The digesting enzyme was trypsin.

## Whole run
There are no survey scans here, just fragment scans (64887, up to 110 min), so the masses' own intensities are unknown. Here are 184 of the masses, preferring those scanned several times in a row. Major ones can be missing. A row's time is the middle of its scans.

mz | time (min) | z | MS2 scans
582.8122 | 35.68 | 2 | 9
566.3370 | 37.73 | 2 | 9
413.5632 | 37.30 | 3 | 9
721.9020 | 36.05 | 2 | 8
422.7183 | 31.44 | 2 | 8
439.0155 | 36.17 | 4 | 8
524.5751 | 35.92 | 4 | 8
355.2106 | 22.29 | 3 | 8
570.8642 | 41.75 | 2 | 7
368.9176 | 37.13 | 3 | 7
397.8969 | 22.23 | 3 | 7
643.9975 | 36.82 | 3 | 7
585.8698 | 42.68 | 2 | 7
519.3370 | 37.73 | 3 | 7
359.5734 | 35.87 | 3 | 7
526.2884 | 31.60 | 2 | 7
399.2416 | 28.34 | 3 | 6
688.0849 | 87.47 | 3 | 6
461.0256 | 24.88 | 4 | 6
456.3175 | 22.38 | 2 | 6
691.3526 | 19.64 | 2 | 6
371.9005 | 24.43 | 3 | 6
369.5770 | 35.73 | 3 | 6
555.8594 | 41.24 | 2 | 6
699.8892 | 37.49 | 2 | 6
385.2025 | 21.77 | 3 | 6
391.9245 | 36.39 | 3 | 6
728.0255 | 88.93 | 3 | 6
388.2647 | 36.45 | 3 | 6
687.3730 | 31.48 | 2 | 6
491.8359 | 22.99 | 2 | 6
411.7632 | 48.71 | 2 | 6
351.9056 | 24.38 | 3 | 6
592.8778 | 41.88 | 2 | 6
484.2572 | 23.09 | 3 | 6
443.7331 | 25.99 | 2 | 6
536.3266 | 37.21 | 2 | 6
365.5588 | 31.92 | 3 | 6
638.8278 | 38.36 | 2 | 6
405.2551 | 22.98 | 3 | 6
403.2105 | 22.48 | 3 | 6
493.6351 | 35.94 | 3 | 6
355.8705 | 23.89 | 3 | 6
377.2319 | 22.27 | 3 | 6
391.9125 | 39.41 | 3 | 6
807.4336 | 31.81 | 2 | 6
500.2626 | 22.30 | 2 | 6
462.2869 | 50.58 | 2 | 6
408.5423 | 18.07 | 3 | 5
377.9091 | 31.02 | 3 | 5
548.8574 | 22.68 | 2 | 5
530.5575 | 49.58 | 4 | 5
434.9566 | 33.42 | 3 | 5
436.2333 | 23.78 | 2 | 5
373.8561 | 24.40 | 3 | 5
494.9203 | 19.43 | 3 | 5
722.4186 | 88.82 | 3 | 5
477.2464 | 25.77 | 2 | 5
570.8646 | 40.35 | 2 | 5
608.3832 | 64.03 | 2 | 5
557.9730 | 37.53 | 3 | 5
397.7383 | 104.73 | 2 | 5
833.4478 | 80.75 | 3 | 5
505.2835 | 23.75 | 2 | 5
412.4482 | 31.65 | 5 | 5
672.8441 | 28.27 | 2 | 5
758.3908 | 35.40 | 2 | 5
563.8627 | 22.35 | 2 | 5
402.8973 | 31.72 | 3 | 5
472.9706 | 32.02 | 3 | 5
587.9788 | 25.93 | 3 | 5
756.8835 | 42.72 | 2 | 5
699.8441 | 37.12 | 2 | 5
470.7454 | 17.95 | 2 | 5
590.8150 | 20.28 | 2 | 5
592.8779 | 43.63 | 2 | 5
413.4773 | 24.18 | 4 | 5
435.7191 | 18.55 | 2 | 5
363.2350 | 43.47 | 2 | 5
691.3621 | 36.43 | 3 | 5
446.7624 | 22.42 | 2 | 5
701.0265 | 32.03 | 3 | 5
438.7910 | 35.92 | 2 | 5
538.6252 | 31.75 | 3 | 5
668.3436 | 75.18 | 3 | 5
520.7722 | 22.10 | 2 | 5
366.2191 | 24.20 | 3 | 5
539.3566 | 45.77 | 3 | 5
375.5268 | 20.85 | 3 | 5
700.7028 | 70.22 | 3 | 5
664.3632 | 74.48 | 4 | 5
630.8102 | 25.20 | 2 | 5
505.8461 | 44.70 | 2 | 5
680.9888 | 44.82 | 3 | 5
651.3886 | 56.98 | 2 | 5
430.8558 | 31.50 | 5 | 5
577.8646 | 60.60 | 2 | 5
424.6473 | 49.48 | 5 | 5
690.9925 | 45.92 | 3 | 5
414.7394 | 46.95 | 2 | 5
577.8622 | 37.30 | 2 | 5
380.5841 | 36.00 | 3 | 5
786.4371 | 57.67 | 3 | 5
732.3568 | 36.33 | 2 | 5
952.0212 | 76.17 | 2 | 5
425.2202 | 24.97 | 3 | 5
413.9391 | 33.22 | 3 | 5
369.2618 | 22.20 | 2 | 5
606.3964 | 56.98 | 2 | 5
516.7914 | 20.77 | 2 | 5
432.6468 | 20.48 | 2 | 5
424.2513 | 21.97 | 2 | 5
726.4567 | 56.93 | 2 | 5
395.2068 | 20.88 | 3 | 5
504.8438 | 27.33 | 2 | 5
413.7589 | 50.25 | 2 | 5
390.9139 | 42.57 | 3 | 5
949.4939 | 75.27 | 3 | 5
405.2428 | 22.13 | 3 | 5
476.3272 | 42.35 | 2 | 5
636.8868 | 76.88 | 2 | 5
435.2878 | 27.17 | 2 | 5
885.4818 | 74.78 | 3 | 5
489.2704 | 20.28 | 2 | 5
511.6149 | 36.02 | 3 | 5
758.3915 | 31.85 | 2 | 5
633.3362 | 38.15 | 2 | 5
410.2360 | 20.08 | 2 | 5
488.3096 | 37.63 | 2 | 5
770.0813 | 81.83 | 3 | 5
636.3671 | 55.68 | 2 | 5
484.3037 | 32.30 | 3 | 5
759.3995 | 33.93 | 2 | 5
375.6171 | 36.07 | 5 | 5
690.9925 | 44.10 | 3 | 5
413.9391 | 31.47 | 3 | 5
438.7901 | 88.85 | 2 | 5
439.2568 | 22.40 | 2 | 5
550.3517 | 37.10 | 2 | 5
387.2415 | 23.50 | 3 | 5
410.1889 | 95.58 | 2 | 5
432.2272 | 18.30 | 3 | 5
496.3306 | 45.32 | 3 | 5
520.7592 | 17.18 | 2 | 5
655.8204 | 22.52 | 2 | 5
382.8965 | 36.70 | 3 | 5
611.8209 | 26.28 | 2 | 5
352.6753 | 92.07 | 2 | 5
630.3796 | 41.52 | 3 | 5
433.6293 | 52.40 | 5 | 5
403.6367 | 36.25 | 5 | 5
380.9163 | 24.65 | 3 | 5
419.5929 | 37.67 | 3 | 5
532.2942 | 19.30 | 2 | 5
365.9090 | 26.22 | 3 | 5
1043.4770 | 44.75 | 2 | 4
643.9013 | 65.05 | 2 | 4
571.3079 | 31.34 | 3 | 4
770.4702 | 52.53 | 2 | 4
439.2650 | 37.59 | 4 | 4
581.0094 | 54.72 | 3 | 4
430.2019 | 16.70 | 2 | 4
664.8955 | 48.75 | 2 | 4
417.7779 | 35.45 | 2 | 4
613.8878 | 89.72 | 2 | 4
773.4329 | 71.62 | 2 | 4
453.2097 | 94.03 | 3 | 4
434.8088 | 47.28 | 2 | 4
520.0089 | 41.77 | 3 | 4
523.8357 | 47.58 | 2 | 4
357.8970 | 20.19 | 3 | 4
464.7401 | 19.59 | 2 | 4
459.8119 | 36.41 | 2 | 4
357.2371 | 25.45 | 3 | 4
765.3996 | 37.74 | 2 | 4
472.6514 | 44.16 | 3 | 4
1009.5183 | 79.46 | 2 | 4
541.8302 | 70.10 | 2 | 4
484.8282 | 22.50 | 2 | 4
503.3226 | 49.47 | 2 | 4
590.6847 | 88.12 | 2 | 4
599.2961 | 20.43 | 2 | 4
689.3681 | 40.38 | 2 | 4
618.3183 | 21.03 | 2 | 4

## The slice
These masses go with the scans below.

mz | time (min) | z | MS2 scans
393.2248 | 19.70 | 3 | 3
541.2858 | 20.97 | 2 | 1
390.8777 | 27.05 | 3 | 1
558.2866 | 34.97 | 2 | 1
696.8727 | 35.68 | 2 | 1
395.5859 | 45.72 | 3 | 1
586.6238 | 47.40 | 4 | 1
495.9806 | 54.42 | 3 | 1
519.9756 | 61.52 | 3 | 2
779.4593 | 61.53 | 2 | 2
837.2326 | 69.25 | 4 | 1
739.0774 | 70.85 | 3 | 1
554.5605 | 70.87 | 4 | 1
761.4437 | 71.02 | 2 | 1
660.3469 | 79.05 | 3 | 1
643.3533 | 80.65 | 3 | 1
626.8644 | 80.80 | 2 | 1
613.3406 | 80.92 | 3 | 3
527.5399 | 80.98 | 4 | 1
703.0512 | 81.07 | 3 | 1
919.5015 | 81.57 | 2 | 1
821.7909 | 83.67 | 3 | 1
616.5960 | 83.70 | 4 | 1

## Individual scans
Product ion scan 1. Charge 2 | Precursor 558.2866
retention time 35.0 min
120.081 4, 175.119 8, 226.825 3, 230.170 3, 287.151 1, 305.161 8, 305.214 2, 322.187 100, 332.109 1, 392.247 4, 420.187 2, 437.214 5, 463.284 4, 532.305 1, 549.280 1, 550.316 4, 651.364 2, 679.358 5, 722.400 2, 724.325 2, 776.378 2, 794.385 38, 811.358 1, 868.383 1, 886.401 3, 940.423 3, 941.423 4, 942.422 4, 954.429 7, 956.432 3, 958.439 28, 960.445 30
Call: [+304.2071]-SASEDFR - confident
Peak annotations:
mz,ion
120.081,immonium F
175.119,y1
305.161,y2-NH3
305.214,intact tag
322.187,y2
332.109,int. SED
392.247,b1
420.187,y3-NH3
437.214,y3
463.284,b2
532.305,b3-H2O
549.280,precursor-H2O 2+
550.316,b3
651.364,a4
679.358,b4
724.325,y6
776.378,b5-H2O
794.385,b5

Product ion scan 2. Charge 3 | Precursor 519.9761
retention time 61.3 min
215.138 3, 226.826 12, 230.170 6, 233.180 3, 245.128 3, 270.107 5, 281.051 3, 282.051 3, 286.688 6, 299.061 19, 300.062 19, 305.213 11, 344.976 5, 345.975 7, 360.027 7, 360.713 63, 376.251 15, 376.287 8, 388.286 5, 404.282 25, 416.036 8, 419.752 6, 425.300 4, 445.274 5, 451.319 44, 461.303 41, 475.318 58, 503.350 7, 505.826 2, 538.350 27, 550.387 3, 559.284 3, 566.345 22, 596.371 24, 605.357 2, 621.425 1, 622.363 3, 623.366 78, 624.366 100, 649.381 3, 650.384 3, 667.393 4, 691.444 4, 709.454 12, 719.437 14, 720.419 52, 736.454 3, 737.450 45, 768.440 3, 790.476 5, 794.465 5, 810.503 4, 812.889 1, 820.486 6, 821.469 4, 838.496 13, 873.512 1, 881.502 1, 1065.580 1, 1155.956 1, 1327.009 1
Call: [+304.2071]-VGYLTPGDK[+304.2071] - confident
Peak annotations:
mz,ion
215.138,int. LT
270.107,int. PGD
305.213,intact tag
360.713,y4 2+
376.287,a1
404.282,b1
451.319,y1
461.303,b2
566.345,y2
596.371,a3
605.357,y3-H2O
623.366,y3
624.366,b3
709.454,a4
719.437,b4-H2O
720.419,y4
737.450,b4
810.503,a5
820.486,b5-H2O
821.469,y5
838.496,b5

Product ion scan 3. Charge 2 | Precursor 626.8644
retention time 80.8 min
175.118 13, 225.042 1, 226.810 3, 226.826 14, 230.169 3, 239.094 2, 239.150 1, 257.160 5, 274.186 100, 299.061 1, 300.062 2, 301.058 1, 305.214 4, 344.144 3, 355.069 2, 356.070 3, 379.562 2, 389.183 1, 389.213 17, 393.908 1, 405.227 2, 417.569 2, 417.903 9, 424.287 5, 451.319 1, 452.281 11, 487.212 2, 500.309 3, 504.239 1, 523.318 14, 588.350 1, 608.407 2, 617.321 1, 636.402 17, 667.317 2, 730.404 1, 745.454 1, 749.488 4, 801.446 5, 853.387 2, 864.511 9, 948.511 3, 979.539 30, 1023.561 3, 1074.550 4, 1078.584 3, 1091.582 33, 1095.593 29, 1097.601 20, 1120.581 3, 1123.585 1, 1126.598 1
Call: [+304.2071]-FALLDDVR - confident
Peak annotations:
mz,ion
175.118,y1
257.160,y2-NH3
274.186,y2
305.214,intact tag
344.144,int. LDD
389.213,y3
424.287,a1
452.281,b1
487.212,y4-NH3
504.239,y4
523.318,b2
608.407,a3
617.321,y5
636.402,b3
730.404,y6
749.488,b4
801.446,y7
864.511,b5
979.539,b6

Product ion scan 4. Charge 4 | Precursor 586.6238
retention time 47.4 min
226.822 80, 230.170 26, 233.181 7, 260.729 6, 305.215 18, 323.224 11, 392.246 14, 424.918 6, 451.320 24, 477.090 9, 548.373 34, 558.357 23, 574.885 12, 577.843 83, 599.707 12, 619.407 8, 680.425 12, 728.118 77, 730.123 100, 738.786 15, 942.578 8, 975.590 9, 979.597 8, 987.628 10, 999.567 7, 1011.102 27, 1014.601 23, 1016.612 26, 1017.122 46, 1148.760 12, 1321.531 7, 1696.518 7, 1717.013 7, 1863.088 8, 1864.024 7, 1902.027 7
Call: [+304.2071]-SIEEK[+304.2071]PK[+304.2071]APK[+304.2071] - fairly confident
Peak annotations:
mz,ion
305.215,intact tag
392.246,b1
451.320,y1
548.373,y2
574.885,y5 2+
619.407,y3
1148.760,y5

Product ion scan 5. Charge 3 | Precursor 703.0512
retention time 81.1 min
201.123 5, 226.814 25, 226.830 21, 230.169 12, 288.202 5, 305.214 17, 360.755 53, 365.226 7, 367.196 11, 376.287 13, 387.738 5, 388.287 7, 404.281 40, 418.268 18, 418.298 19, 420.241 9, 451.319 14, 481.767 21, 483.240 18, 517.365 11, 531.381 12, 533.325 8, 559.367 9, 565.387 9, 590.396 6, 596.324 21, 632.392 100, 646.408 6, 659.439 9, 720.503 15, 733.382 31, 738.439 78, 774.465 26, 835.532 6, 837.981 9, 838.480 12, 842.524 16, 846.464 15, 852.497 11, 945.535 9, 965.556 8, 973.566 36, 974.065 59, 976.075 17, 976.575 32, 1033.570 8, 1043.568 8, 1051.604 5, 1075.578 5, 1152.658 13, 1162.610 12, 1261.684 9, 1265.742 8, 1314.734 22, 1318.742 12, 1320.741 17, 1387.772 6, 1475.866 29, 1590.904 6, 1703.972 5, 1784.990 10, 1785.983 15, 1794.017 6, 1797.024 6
Call: [+304.2071]-ILQDMGAEVIHLGHNR - confident
Peak annotations:
mz,ion
305.214,intact tag
367.196,y6 2+
418.298,b1
483.240,y4
531.381,b2
596.324,y5
659.439,b3
733.382,y6
774.465,b4
846.464,y7
945.535,y8
1033.570,b7
1162.610,b8
1261.684,b9
Probably mixed in: [+304.2071]-VLDPLLTTDDLRK[+304.2071] (3+), giving y1 451.319, b2 517.365, b3 632.392, y3 720.503, y4 835.532, b5 842.524, y6 1051.604, y7 1152.658, y8 1265.742, y10 1475.866, y11 1590.904, y12 1703.972

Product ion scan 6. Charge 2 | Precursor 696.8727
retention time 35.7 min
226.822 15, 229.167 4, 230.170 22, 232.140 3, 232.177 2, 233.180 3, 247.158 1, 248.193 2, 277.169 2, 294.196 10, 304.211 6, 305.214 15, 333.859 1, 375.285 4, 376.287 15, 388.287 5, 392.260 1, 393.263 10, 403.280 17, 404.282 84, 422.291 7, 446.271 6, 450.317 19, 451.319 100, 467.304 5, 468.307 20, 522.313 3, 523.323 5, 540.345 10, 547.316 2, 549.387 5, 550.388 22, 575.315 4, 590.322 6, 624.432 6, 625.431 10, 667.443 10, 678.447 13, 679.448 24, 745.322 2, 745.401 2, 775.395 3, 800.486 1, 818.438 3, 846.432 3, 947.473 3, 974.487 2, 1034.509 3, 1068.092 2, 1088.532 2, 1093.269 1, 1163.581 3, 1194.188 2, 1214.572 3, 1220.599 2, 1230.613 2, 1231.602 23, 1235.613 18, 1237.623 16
Call: [+304.2071]-NQAAEESLAR - fairly confident
Peak annotations:
mz,ion
305.214,intact tag
446.271,y4
547.316,b2
575.315,y5
775.395,y7
818.438,b5
846.432,y8
947.473,b6
974.487,y9
1034.509,b7

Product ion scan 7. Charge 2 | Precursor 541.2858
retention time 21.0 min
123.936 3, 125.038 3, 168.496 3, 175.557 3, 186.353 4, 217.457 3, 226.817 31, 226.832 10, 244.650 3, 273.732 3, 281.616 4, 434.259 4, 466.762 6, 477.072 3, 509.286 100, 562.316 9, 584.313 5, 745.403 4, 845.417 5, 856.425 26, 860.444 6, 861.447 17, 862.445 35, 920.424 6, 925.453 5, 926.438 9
Call: unassigned

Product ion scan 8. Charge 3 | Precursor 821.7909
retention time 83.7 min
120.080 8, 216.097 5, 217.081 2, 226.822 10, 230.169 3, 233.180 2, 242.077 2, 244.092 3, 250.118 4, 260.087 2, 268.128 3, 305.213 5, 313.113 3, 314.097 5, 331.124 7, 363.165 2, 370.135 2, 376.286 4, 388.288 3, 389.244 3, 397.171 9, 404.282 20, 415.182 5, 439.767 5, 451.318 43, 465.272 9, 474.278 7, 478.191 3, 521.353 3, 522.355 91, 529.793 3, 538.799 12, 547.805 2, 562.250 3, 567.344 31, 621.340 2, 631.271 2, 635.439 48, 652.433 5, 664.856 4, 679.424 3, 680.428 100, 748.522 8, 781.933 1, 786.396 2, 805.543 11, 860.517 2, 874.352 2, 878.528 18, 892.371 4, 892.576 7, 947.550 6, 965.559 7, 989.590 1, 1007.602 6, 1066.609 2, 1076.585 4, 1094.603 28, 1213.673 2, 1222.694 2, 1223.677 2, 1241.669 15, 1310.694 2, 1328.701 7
Call: [+304.2071]-VYLPTSEFSQDSGLIAK[+304.2071] - confident
Peak annotations:
mz,ion
120.080,immonium F
216.097,int. SQ
217.081,int. SE
242.077,int. DSG-H2O
244.092,int. QD
260.087,int. DSG
305.213,intact tag
313.113,int. SQD-H2O
331.124,int. SQD
363.165,int. FSQ
376.286,a1
404.282,b1
415.182,int. PTSE
451.318,y1
478.191,int. FSQD
522.355,y2
562.250,int. PTSEF
567.344,b2
635.439,y3
652.433,a3
680.428,b3
748.522,y4
805.543,y5
860.517,b5-H2O
878.528,b5
892.576,y6
947.550,b6-H2O
965.559,b6
989.590,y7-H2O
1007.602,y7
1066.609,a7
1076.585,b7-H2O
1094.603,b7
1213.673,a8
1222.694,y9
1241.669,b8
1310.694,b9-H2O
1328.701,b9

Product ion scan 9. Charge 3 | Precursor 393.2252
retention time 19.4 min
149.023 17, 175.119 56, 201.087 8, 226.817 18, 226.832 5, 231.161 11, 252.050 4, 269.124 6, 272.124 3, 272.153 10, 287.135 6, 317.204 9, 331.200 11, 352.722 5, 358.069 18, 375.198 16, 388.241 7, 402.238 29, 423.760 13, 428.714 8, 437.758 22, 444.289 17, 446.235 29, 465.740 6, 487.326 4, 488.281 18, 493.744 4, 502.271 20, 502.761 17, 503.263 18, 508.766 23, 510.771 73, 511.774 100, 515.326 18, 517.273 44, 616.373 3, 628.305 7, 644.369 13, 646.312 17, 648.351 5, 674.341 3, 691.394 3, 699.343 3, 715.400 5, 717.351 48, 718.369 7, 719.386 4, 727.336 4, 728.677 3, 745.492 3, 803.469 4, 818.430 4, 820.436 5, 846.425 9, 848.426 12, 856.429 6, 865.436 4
Call: [+304.2071]-RAEAAAER - confident
Peak annotations:
mz,ion
175.119,y1
201.087,int. AE
231.161,b1 2+
272.124,int. AEA
287.135,y2-NH3
331.200,b3 2+
375.198,y3
402.238,b5 2+
437.758,b6 2+
446.235,y4
515.326,b2-NH3
517.273,y5
628.305,y6-H2O
644.369,b3-NH3
646.312,y6
699.343,y7-H2O
715.400,b4-NH3
717.351,y7
803.469,b5

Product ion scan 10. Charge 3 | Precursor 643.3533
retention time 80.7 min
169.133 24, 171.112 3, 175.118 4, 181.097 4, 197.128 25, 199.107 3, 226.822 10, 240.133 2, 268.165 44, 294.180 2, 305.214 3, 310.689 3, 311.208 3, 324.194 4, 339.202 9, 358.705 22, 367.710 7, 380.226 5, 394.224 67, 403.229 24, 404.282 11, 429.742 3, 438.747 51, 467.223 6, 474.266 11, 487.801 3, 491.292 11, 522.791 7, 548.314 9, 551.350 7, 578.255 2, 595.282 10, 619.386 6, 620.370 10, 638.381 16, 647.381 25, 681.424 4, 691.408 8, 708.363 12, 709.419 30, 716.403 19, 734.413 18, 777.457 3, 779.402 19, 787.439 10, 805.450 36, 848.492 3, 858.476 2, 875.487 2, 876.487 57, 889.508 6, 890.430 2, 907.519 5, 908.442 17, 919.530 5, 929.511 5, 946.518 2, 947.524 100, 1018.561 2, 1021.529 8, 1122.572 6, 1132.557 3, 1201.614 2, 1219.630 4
Call: [+304.2071]-VFSAPTLEAIQYER - confident
Peak annotations:
mz,ion
175.118,y1
305.214,intact tag
404.282,b1
467.223,y3
551.350,b2
578.255,y4-NH3
595.282,y4
620.370,b3-H2O
638.381,b3
681.424,a4
691.408,b4-H2O
708.363,y5
709.419,b4
779.402,y6
889.508,b6-H2O
890.430,y7-H2O
907.519,b6
908.442,y7
1021.529,y8
1122.572,y9
1201.614,y10-H2O
1219.630,y10

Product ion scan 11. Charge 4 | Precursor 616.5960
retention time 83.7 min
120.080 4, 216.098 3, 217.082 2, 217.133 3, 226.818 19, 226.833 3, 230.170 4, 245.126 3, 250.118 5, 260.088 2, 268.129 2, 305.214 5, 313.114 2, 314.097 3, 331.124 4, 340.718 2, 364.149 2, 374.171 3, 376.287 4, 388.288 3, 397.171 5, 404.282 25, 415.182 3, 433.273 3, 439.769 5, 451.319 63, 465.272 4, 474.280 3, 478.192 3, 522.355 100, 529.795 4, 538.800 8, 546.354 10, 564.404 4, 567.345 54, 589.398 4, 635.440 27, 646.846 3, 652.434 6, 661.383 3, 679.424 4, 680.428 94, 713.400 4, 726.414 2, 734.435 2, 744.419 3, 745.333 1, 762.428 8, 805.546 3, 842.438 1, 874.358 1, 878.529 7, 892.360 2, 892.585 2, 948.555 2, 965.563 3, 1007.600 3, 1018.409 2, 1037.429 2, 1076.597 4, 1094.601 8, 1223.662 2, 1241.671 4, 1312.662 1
The same neutral mass as scan 8, in a different charge state and at about the same time. Recurring here: that scan's b7, b8, y1, y2, y3, y5, y6 and y7.
Call: [+304.2071]-VYLPTSEFSQDSGLIAK[+304.2071] - confident
Peak annotations:
mz,ion
120.080,immonium F
216.098,int. SQ
217.082,int. SE
260.088,int. DSG
305.214,intact tag
313.114,int. SQD-H2O
331.124,int. SQD
364.149,int. SEF
376.287,a1
404.282,b1
415.182,int. PTSE
451.319,y1
478.192,int. FSQD
522.355,y2
567.345,b2
635.440,y3
652.434,a3
680.428,b3
805.546,y5
878.529,b5
892.585,y6
965.563,b6
1007.600,y7
1076.597,b7-H2O
1094.601,b7
1223.662,b8-H2O
1241.671,b8

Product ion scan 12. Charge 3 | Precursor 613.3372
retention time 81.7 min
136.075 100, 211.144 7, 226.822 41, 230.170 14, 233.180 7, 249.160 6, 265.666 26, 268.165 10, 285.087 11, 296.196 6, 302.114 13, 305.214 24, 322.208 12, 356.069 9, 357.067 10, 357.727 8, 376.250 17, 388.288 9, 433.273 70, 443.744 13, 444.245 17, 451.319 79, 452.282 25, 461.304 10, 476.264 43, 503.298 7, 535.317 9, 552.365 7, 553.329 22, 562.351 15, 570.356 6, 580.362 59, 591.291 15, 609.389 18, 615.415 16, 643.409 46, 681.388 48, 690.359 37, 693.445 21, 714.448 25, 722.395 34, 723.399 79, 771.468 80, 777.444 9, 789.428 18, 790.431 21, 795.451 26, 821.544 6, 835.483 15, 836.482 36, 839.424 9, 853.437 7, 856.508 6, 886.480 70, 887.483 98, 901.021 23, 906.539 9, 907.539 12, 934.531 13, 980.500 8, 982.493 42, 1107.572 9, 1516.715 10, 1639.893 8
Call: [+304.2071]-FTQWDYLEK[+304.2071] - confident
Peak annotations:
mz,ion
136.075,immonium Y
305.214,intact tag
451.319,y1
452.282,b1
535.317,b2-H2O
553.329,b2
562.351,y2-H2O
580.362,y2
681.388,b3
693.445,y3
856.508,y4
982.493,b5

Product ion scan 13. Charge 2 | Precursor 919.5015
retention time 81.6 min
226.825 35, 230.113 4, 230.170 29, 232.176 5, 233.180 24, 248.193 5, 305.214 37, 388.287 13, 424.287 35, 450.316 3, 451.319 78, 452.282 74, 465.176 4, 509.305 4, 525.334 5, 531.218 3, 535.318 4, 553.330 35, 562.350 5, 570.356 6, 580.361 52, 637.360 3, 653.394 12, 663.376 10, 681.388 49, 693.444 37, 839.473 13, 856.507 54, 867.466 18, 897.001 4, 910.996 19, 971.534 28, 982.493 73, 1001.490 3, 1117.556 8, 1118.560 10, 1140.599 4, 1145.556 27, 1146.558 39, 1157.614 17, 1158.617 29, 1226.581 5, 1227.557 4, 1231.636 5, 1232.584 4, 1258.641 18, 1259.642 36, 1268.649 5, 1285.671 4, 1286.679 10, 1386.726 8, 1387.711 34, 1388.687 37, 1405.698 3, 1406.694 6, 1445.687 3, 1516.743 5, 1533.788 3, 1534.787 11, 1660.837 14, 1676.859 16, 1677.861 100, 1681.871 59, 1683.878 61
The same neutral mass as scan 12, in a different charge state and at about the same time. Recurring here: scan 12's b1, b2, b3, b5, y1, y2, y3 and y4.
Call: [+304.2071]-FTQWDYLEK[+304.2071] - confident
Peak annotations:
mz,ion
230.113,int. TQ
305.214,intact tag
424.287,a1
451.319,y1
452.282,b1
465.176,int. WDY
525.334,a2
531.218,int. TQWD
535.318,b2-H2O
553.330,b2
562.350,y2-H2O
580.361,y2
653.394,a3
663.376,b3-H2O
681.388,b3
693.444,y3
839.473,a4
856.507,y4
867.466,b4
910.996,precursor-NH3 2+
971.534,y5
982.493,b5
1117.556,a6
1118.560,a6 M+1
1145.556,b6
1157.614,y6
1258.641,b7
1268.649,y7-NH3
1285.671,y7
1386.726,y8

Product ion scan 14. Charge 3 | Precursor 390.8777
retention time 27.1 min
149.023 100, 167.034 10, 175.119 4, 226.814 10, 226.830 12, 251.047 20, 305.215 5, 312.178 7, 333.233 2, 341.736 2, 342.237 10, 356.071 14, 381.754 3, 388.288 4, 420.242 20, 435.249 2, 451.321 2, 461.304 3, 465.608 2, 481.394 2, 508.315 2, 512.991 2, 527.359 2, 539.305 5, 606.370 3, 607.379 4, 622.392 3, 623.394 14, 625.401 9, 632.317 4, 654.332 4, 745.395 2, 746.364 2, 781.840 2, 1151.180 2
Call: [+304.2071]-DPN[+0.9840]NIHR - confident
Peak annotations:
mz,ion
175.119,y1
305.215,intact tag
312.178,y2
420.242,b1
539.305,y4
632.317,b3
654.332,y5
746.364,b4

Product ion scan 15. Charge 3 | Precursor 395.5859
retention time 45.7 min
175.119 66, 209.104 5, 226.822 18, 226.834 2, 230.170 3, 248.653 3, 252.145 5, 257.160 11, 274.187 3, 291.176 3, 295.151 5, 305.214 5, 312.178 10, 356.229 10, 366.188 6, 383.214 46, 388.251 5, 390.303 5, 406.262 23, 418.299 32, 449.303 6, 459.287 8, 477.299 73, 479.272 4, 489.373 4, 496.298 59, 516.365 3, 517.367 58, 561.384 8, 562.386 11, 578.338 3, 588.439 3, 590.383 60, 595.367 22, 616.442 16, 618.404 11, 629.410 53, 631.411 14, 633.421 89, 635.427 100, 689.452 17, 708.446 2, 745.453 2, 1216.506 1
Call: [+304.2071]-TALVIAHR - confident
Peak annotations:
mz,ion
175.119,y1
209.104,int. AH
248.653,y4 2+
295.151,y2-NH3
305.214,intact tag
312.178,y2
366.188,y3-NH3
383.214,y3
406.262,b1
449.303,a2
459.287,b2-H2O
477.299,b2
479.272,y4-NH3
496.298,y4
562.386,a3
578.338,y5-NH3
590.383,b3
595.367,y5
689.452,b4
708.446,y6

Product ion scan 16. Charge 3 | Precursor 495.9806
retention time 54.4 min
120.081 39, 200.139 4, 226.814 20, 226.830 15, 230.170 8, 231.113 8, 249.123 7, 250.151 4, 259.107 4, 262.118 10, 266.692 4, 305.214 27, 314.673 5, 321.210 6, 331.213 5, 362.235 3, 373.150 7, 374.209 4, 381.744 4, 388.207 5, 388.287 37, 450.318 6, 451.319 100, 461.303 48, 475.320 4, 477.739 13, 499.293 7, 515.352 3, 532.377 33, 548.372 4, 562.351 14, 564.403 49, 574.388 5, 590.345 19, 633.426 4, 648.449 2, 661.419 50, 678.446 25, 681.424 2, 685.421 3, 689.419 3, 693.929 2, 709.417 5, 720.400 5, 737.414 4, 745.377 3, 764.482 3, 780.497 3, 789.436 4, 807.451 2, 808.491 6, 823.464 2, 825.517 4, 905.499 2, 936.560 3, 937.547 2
Call: VK[+304.2071]EFNLK[+304.2071] - confident
Peak annotations:
mz,ion
120.081,immonium F
262.118,int. FN
266.692,b2 2+
305.214,intact tag
331.213,b3 2+
451.319,y1
515.352,b2-NH3
532.377,b2
562.351,int. K[+304.2071]E
564.403,y2
633.426,a3
661.419,b3
678.446,y3
685.421,y6-NH3 2+
693.929,y6 2+
709.417,int. K[+304.2071]EF
780.497,a4
808.491,b4
823.464,int. K[+304.2071]EFN
825.517,y4
905.499,b5-NH3

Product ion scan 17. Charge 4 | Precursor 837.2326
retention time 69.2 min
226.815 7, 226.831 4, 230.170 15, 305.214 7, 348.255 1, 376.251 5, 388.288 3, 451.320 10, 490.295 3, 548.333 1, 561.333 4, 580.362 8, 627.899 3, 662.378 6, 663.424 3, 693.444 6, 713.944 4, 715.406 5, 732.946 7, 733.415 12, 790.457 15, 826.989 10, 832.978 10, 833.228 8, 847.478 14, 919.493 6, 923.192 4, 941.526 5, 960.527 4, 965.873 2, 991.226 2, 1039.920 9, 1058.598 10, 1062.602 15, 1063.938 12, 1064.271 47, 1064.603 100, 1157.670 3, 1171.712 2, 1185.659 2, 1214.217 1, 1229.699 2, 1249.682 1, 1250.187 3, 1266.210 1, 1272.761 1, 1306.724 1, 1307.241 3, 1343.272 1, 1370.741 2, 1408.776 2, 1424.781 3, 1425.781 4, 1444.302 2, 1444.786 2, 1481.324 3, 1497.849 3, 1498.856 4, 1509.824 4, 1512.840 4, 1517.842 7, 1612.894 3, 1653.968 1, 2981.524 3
Call: [+304.2071]-ANATAWLK[+304.2071]DNPETAK[+304.2071]EIEK[+304.2071] - confident
Peak annotations:
mz,ion
305.214,intact tag
348.255,a1
376.251,b1
451.320,y1
490.295,b2
561.333,b3
580.362,y2
627.899,y5 2+
662.378,b4
663.424,y6 2+
693.444,y3
713.944,y7 2+
715.406,b5-H2O
732.946,b8 2+
733.415,b5
790.457,b9 2+
826.989,y9 2+
832.978,precursor-NH3 4+
833.228,precursor-NH3 4+ M+1
847.478,b10 2+
919.493,b6
941.526,y11 2+
960.527,b12 2+
965.873,b18 3+
1157.670,y12 2+
1214.217,y13 2+

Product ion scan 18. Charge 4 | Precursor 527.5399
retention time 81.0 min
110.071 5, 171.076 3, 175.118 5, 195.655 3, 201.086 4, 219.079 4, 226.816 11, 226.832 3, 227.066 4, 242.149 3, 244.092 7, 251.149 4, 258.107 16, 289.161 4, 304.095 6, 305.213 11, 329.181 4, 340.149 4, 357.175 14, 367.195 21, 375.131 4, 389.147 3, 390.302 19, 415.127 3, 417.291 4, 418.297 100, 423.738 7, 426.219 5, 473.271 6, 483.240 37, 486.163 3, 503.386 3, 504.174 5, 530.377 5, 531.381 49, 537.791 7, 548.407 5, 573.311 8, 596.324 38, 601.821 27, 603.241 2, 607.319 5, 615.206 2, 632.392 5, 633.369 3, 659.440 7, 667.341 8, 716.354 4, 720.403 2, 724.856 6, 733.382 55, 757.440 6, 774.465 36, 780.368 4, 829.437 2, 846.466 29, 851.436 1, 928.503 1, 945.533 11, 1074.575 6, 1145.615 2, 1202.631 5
The same neutral mass as scan 5, in a different charge state and at about the same time. Recurring here: that scan's b3, b4, y4, y5, y6, y6 2+, y7 and y8.
Call: [+304.2071]-ILQDMGAEVIHLGHNR - confident
Peak annotations:
mz,ion
110.071,immonium H
175.118,y1
201.086,int. AE
242.149,int. LQ
244.092,int. QD
251.149,int. IH
258.107,int. GAE
289.161,y2
304.095,int. DMG
305.213,intact tag
357.175,int. LQD
367.195,y6 2+
375.131,int. QDM
389.147,int. MGAE
390.302,a1
418.297,b1
423.738,y7 2+
426.219,y3
473.271,y8 2+
483.240,y4
503.386,a2
531.381,b2
537.791,y9 2+
573.311,y10 2+
596.324,y5
601.821,y11 2+
659.440,b3
667.341,y12 2+
716.354,y6-NH3
724.856,y13 2+
733.382,y6
757.440,b4-NH3
774.465,b4
780.368,y14-NH3 2+
829.437,y7-NH3
846.466,y7
928.503,y8-NH3
945.533,y8
1074.575,y9
1145.615,y10
1202.631,y11

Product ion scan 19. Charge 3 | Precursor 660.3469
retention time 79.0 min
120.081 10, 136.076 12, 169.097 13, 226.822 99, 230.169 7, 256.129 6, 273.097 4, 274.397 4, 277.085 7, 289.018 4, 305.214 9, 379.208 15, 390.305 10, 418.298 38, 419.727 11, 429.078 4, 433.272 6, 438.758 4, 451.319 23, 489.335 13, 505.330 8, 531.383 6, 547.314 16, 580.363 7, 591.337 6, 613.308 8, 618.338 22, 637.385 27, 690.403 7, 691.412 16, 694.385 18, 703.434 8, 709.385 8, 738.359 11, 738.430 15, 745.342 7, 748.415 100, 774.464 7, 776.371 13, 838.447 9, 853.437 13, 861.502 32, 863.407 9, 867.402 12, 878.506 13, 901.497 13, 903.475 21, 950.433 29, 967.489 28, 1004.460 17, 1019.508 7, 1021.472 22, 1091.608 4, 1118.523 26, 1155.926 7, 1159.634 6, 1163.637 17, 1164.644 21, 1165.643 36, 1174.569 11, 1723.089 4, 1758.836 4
Call: [+304.2071]-IASGDLPASSYSFGFR - confident
Peak annotations:
mz,ion
120.081,immonium F
136.076,immonium Y
256.129,int. PAS
305.214,intact tag
379.208,y3
390.305,a1
418.298,b1
489.335,b2
613.308,y5
748.415,b5
776.371,y6
861.502,b6
863.407,y7
950.433,y8
1021.472,y9
1118.523,y10
Probably mixed in: [+304.2071]-ISWM[+15.9949]EIYTGEK[+304.2071] (3+), giving y1 451.319, b2 505.330, y2 580.363, y3 637.385, b3 691.412, y4 738.430, b4 838.447, y5 901.497, b5 967.489

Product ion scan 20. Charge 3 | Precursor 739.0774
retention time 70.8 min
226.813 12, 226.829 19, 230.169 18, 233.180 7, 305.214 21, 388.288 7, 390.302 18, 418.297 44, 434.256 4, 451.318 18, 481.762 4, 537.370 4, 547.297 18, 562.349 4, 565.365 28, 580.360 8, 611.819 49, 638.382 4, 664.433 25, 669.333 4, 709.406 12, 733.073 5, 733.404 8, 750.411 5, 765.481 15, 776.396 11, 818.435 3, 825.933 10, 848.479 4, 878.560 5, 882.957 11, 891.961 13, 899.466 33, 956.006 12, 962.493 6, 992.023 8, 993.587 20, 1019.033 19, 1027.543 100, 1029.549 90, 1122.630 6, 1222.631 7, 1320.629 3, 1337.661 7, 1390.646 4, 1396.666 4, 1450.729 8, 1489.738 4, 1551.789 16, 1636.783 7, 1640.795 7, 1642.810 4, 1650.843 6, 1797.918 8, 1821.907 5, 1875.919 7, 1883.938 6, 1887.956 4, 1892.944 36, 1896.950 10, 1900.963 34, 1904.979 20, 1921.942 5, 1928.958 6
Call: [+304.2071]-LFVTLDENNREEK[+304.2071] - confident
Peak annotations:
mz,ion
305.214,intact tag
390.302,a1
418.297,b1
451.318,y1
481.762,y5-NH3 2+
537.370,a2
547.297,y6 2+
562.349,y2-H2O
565.365,b2
580.360,y2
611.819,y7 2+
664.433,b3
669.333,y8 2+
709.406,y3
733.073,precursor-H2O 3+
733.404,precursor-NH3 3+
765.481,b4
776.396,y10 2+
818.435,b11 2+
825.933,y11 2+
848.479,y4-NH3
878.560,b5
882.957,b12 2+
899.466,y12 2+
993.587,b6
1122.630,b7
1222.631,y7
1320.629,y8-NH3
1337.661,y8
1450.729,y9
1551.789,y10
1650.843,y11
1797.918,y12

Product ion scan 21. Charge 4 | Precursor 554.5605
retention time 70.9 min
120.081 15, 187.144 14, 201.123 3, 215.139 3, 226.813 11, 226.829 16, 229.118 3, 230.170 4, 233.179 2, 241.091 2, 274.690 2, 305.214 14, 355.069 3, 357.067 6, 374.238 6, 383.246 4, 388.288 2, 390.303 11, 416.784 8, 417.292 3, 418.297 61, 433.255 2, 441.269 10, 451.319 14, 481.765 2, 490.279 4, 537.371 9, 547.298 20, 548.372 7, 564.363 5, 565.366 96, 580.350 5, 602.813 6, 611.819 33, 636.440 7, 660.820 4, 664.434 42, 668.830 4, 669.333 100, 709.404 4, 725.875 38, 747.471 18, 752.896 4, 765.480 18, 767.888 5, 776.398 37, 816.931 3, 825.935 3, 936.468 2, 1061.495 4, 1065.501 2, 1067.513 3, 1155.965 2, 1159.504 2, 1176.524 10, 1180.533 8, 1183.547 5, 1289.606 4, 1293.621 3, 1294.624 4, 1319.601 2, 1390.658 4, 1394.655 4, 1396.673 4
Same neutral mass as scan 20, at another charge and at about the same time. Recurring here: scan 20's b4, y1, y3, y6 2+, y7 2+, y8 2+, y10 2+ and y11 2+.
Call: [+304.2071]-LFVTLDENNREEK[+304.2071] - confident
Peak annotations:
mz,ion
120.081,immonium F
187.144,int. TL-CO
201.123,int. VT
215.139,int. TL
229.118,int. LD
305.214,intact tag
390.303,a1
418.297,b1
433.255,y4 2+
451.319,y1
481.765,y5-NH3 2+
490.279,y5 2+
537.371,a2
547.298,y6 2+
565.366,b2
602.813,y7-H2O 2+
611.819,y7 2+
636.440,a3
660.820,y8-NH3 2+
664.434,b3
669.333,y8 2+
709.404,y3
725.875,y9 2+
747.471,b4-H2O
765.480,b4
767.888,y10-NH3 2+
776.398,y10 2+
816.931,y11-H2O 2+
825.935,y11 2+

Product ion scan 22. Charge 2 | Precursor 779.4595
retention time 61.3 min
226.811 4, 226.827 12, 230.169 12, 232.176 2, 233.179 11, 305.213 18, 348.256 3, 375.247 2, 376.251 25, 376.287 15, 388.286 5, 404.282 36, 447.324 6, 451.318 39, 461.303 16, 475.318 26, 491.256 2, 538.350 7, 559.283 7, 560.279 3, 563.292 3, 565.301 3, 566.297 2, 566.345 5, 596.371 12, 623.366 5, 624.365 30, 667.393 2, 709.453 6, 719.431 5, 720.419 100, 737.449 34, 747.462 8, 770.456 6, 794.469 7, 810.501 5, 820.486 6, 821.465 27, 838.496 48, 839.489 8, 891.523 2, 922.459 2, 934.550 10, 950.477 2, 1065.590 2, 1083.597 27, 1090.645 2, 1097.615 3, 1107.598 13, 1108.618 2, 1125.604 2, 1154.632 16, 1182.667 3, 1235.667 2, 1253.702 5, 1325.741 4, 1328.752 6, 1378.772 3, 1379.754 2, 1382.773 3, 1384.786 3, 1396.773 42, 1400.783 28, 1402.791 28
Same neutral mass as scan 2, in a different charge state and at about the same time. Shared peaks include that scan's b3, b4, b5, y1, y2, y3, y4 and y5.
Call: [+304.2071]-VGYLTPGDK[+304.2071] - confident
Peak annotations:
mz,ion
305.213,intact tag
376.287,a1
404.282,b1
451.318,y1
461.303,b2
566.345,y2
596.371,a3
623.366,y3
624.365,b3
709.453,a4
720.419,y4
737.449,b4
770.456,precursor-H2O 2+
810.501,a5
820.486,b5-H2O
821.465,y5
838.496,b5
934.550,y6
1097.615,y7
1107.598,b8
1154.632,y8

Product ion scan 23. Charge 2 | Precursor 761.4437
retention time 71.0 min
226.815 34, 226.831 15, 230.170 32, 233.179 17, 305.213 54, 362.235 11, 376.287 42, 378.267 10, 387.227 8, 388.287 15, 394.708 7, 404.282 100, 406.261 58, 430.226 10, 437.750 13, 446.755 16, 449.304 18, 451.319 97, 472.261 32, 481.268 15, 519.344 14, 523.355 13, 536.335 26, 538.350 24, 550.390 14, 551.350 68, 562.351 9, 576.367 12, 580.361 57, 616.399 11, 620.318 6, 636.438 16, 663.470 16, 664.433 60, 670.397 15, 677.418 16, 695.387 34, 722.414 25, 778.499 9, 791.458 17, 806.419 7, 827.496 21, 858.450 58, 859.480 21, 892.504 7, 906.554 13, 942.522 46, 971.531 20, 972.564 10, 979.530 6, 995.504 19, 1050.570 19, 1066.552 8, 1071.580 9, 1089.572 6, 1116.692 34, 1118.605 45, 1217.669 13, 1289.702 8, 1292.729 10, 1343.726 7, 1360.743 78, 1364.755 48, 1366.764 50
Call: [+304.2071]-VFIYDEK[+304.2071] - confident
Peak annotations:
mz,ion
305.213,intact tag
376.287,a1
404.282,b1
451.319,y1
523.355,a2
551.350,b2
562.351,y2-H2O
580.361,y2
636.438,a3
664.433,b3
695.387,y3
827.496,b4
858.450,y4
942.522,b5
971.531,y5
1118.605,y6
Probably mixed in: [+304.2071]-TPIQDLVK[+304.2071] (2+), giving y2 550.390, b3 616.399, y3 663.470, y4 778.499, b5 859.480, y5 906.554, b6 972.564, y7 1116.692

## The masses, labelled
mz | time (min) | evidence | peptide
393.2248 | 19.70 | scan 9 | [+304.2071]-RAEAAAER
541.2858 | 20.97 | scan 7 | unknown
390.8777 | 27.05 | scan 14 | [+304.2071]-DPN[+0.9840]NIHR
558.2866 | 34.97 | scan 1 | [+304.2071]-SASEDFR
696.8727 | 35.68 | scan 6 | [+304.2071]-NQAAEESLAR
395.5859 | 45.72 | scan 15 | [+304.2071]-TALVIAHR
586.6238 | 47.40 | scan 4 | [+304.2071]-SIEEK[+304.2071]PK[+304.2071]APK[+304.2071]
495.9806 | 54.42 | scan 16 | VK[+304.2071]EFNLK[+304.2071]
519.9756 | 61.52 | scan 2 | [+304.2071]-VGYLTPGDK[+304.2071]
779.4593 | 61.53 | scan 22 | [+304.2071]-VGYLTPGDK[+304.2071]
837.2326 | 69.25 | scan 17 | [+304.2071]-ANATAWLK[+304.2071]DNPETAK[+304.2071]EIEK[+304.2071]
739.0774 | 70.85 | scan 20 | [+304.2071]-LFVTLDENNREEK[+304.2071]
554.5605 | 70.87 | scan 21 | [+304.2071]-LFVTLDENNREEK[+304.2071]
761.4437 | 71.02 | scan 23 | [+304.2071]-VFIYDEK[+304.2071]
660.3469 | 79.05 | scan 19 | [+304.2071]-IASGDLPASSYSFGFR
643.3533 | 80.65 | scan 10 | [+304.2071]-VFSAPTLEAIQYER
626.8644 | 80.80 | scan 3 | [+304.2071]-FALLDDVR
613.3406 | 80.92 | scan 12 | [+304.2071]-FTQWDYLEK[+304.2071]
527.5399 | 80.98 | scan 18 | [+304.2071]-ILQDMGAEVIHLGHNR
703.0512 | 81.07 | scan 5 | [+304.2071]-ILQDMGAEVIHLGHNR
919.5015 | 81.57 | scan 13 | [+304.2071]-FTQWDYLEK[+304.2071]
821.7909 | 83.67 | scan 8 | [+304.2071]-VYLPTSEFSQDSGLIAK[+304.2071]
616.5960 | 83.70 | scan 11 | [+304.2071]-VYLPTSEFSQDSGLIAK[+304.2071]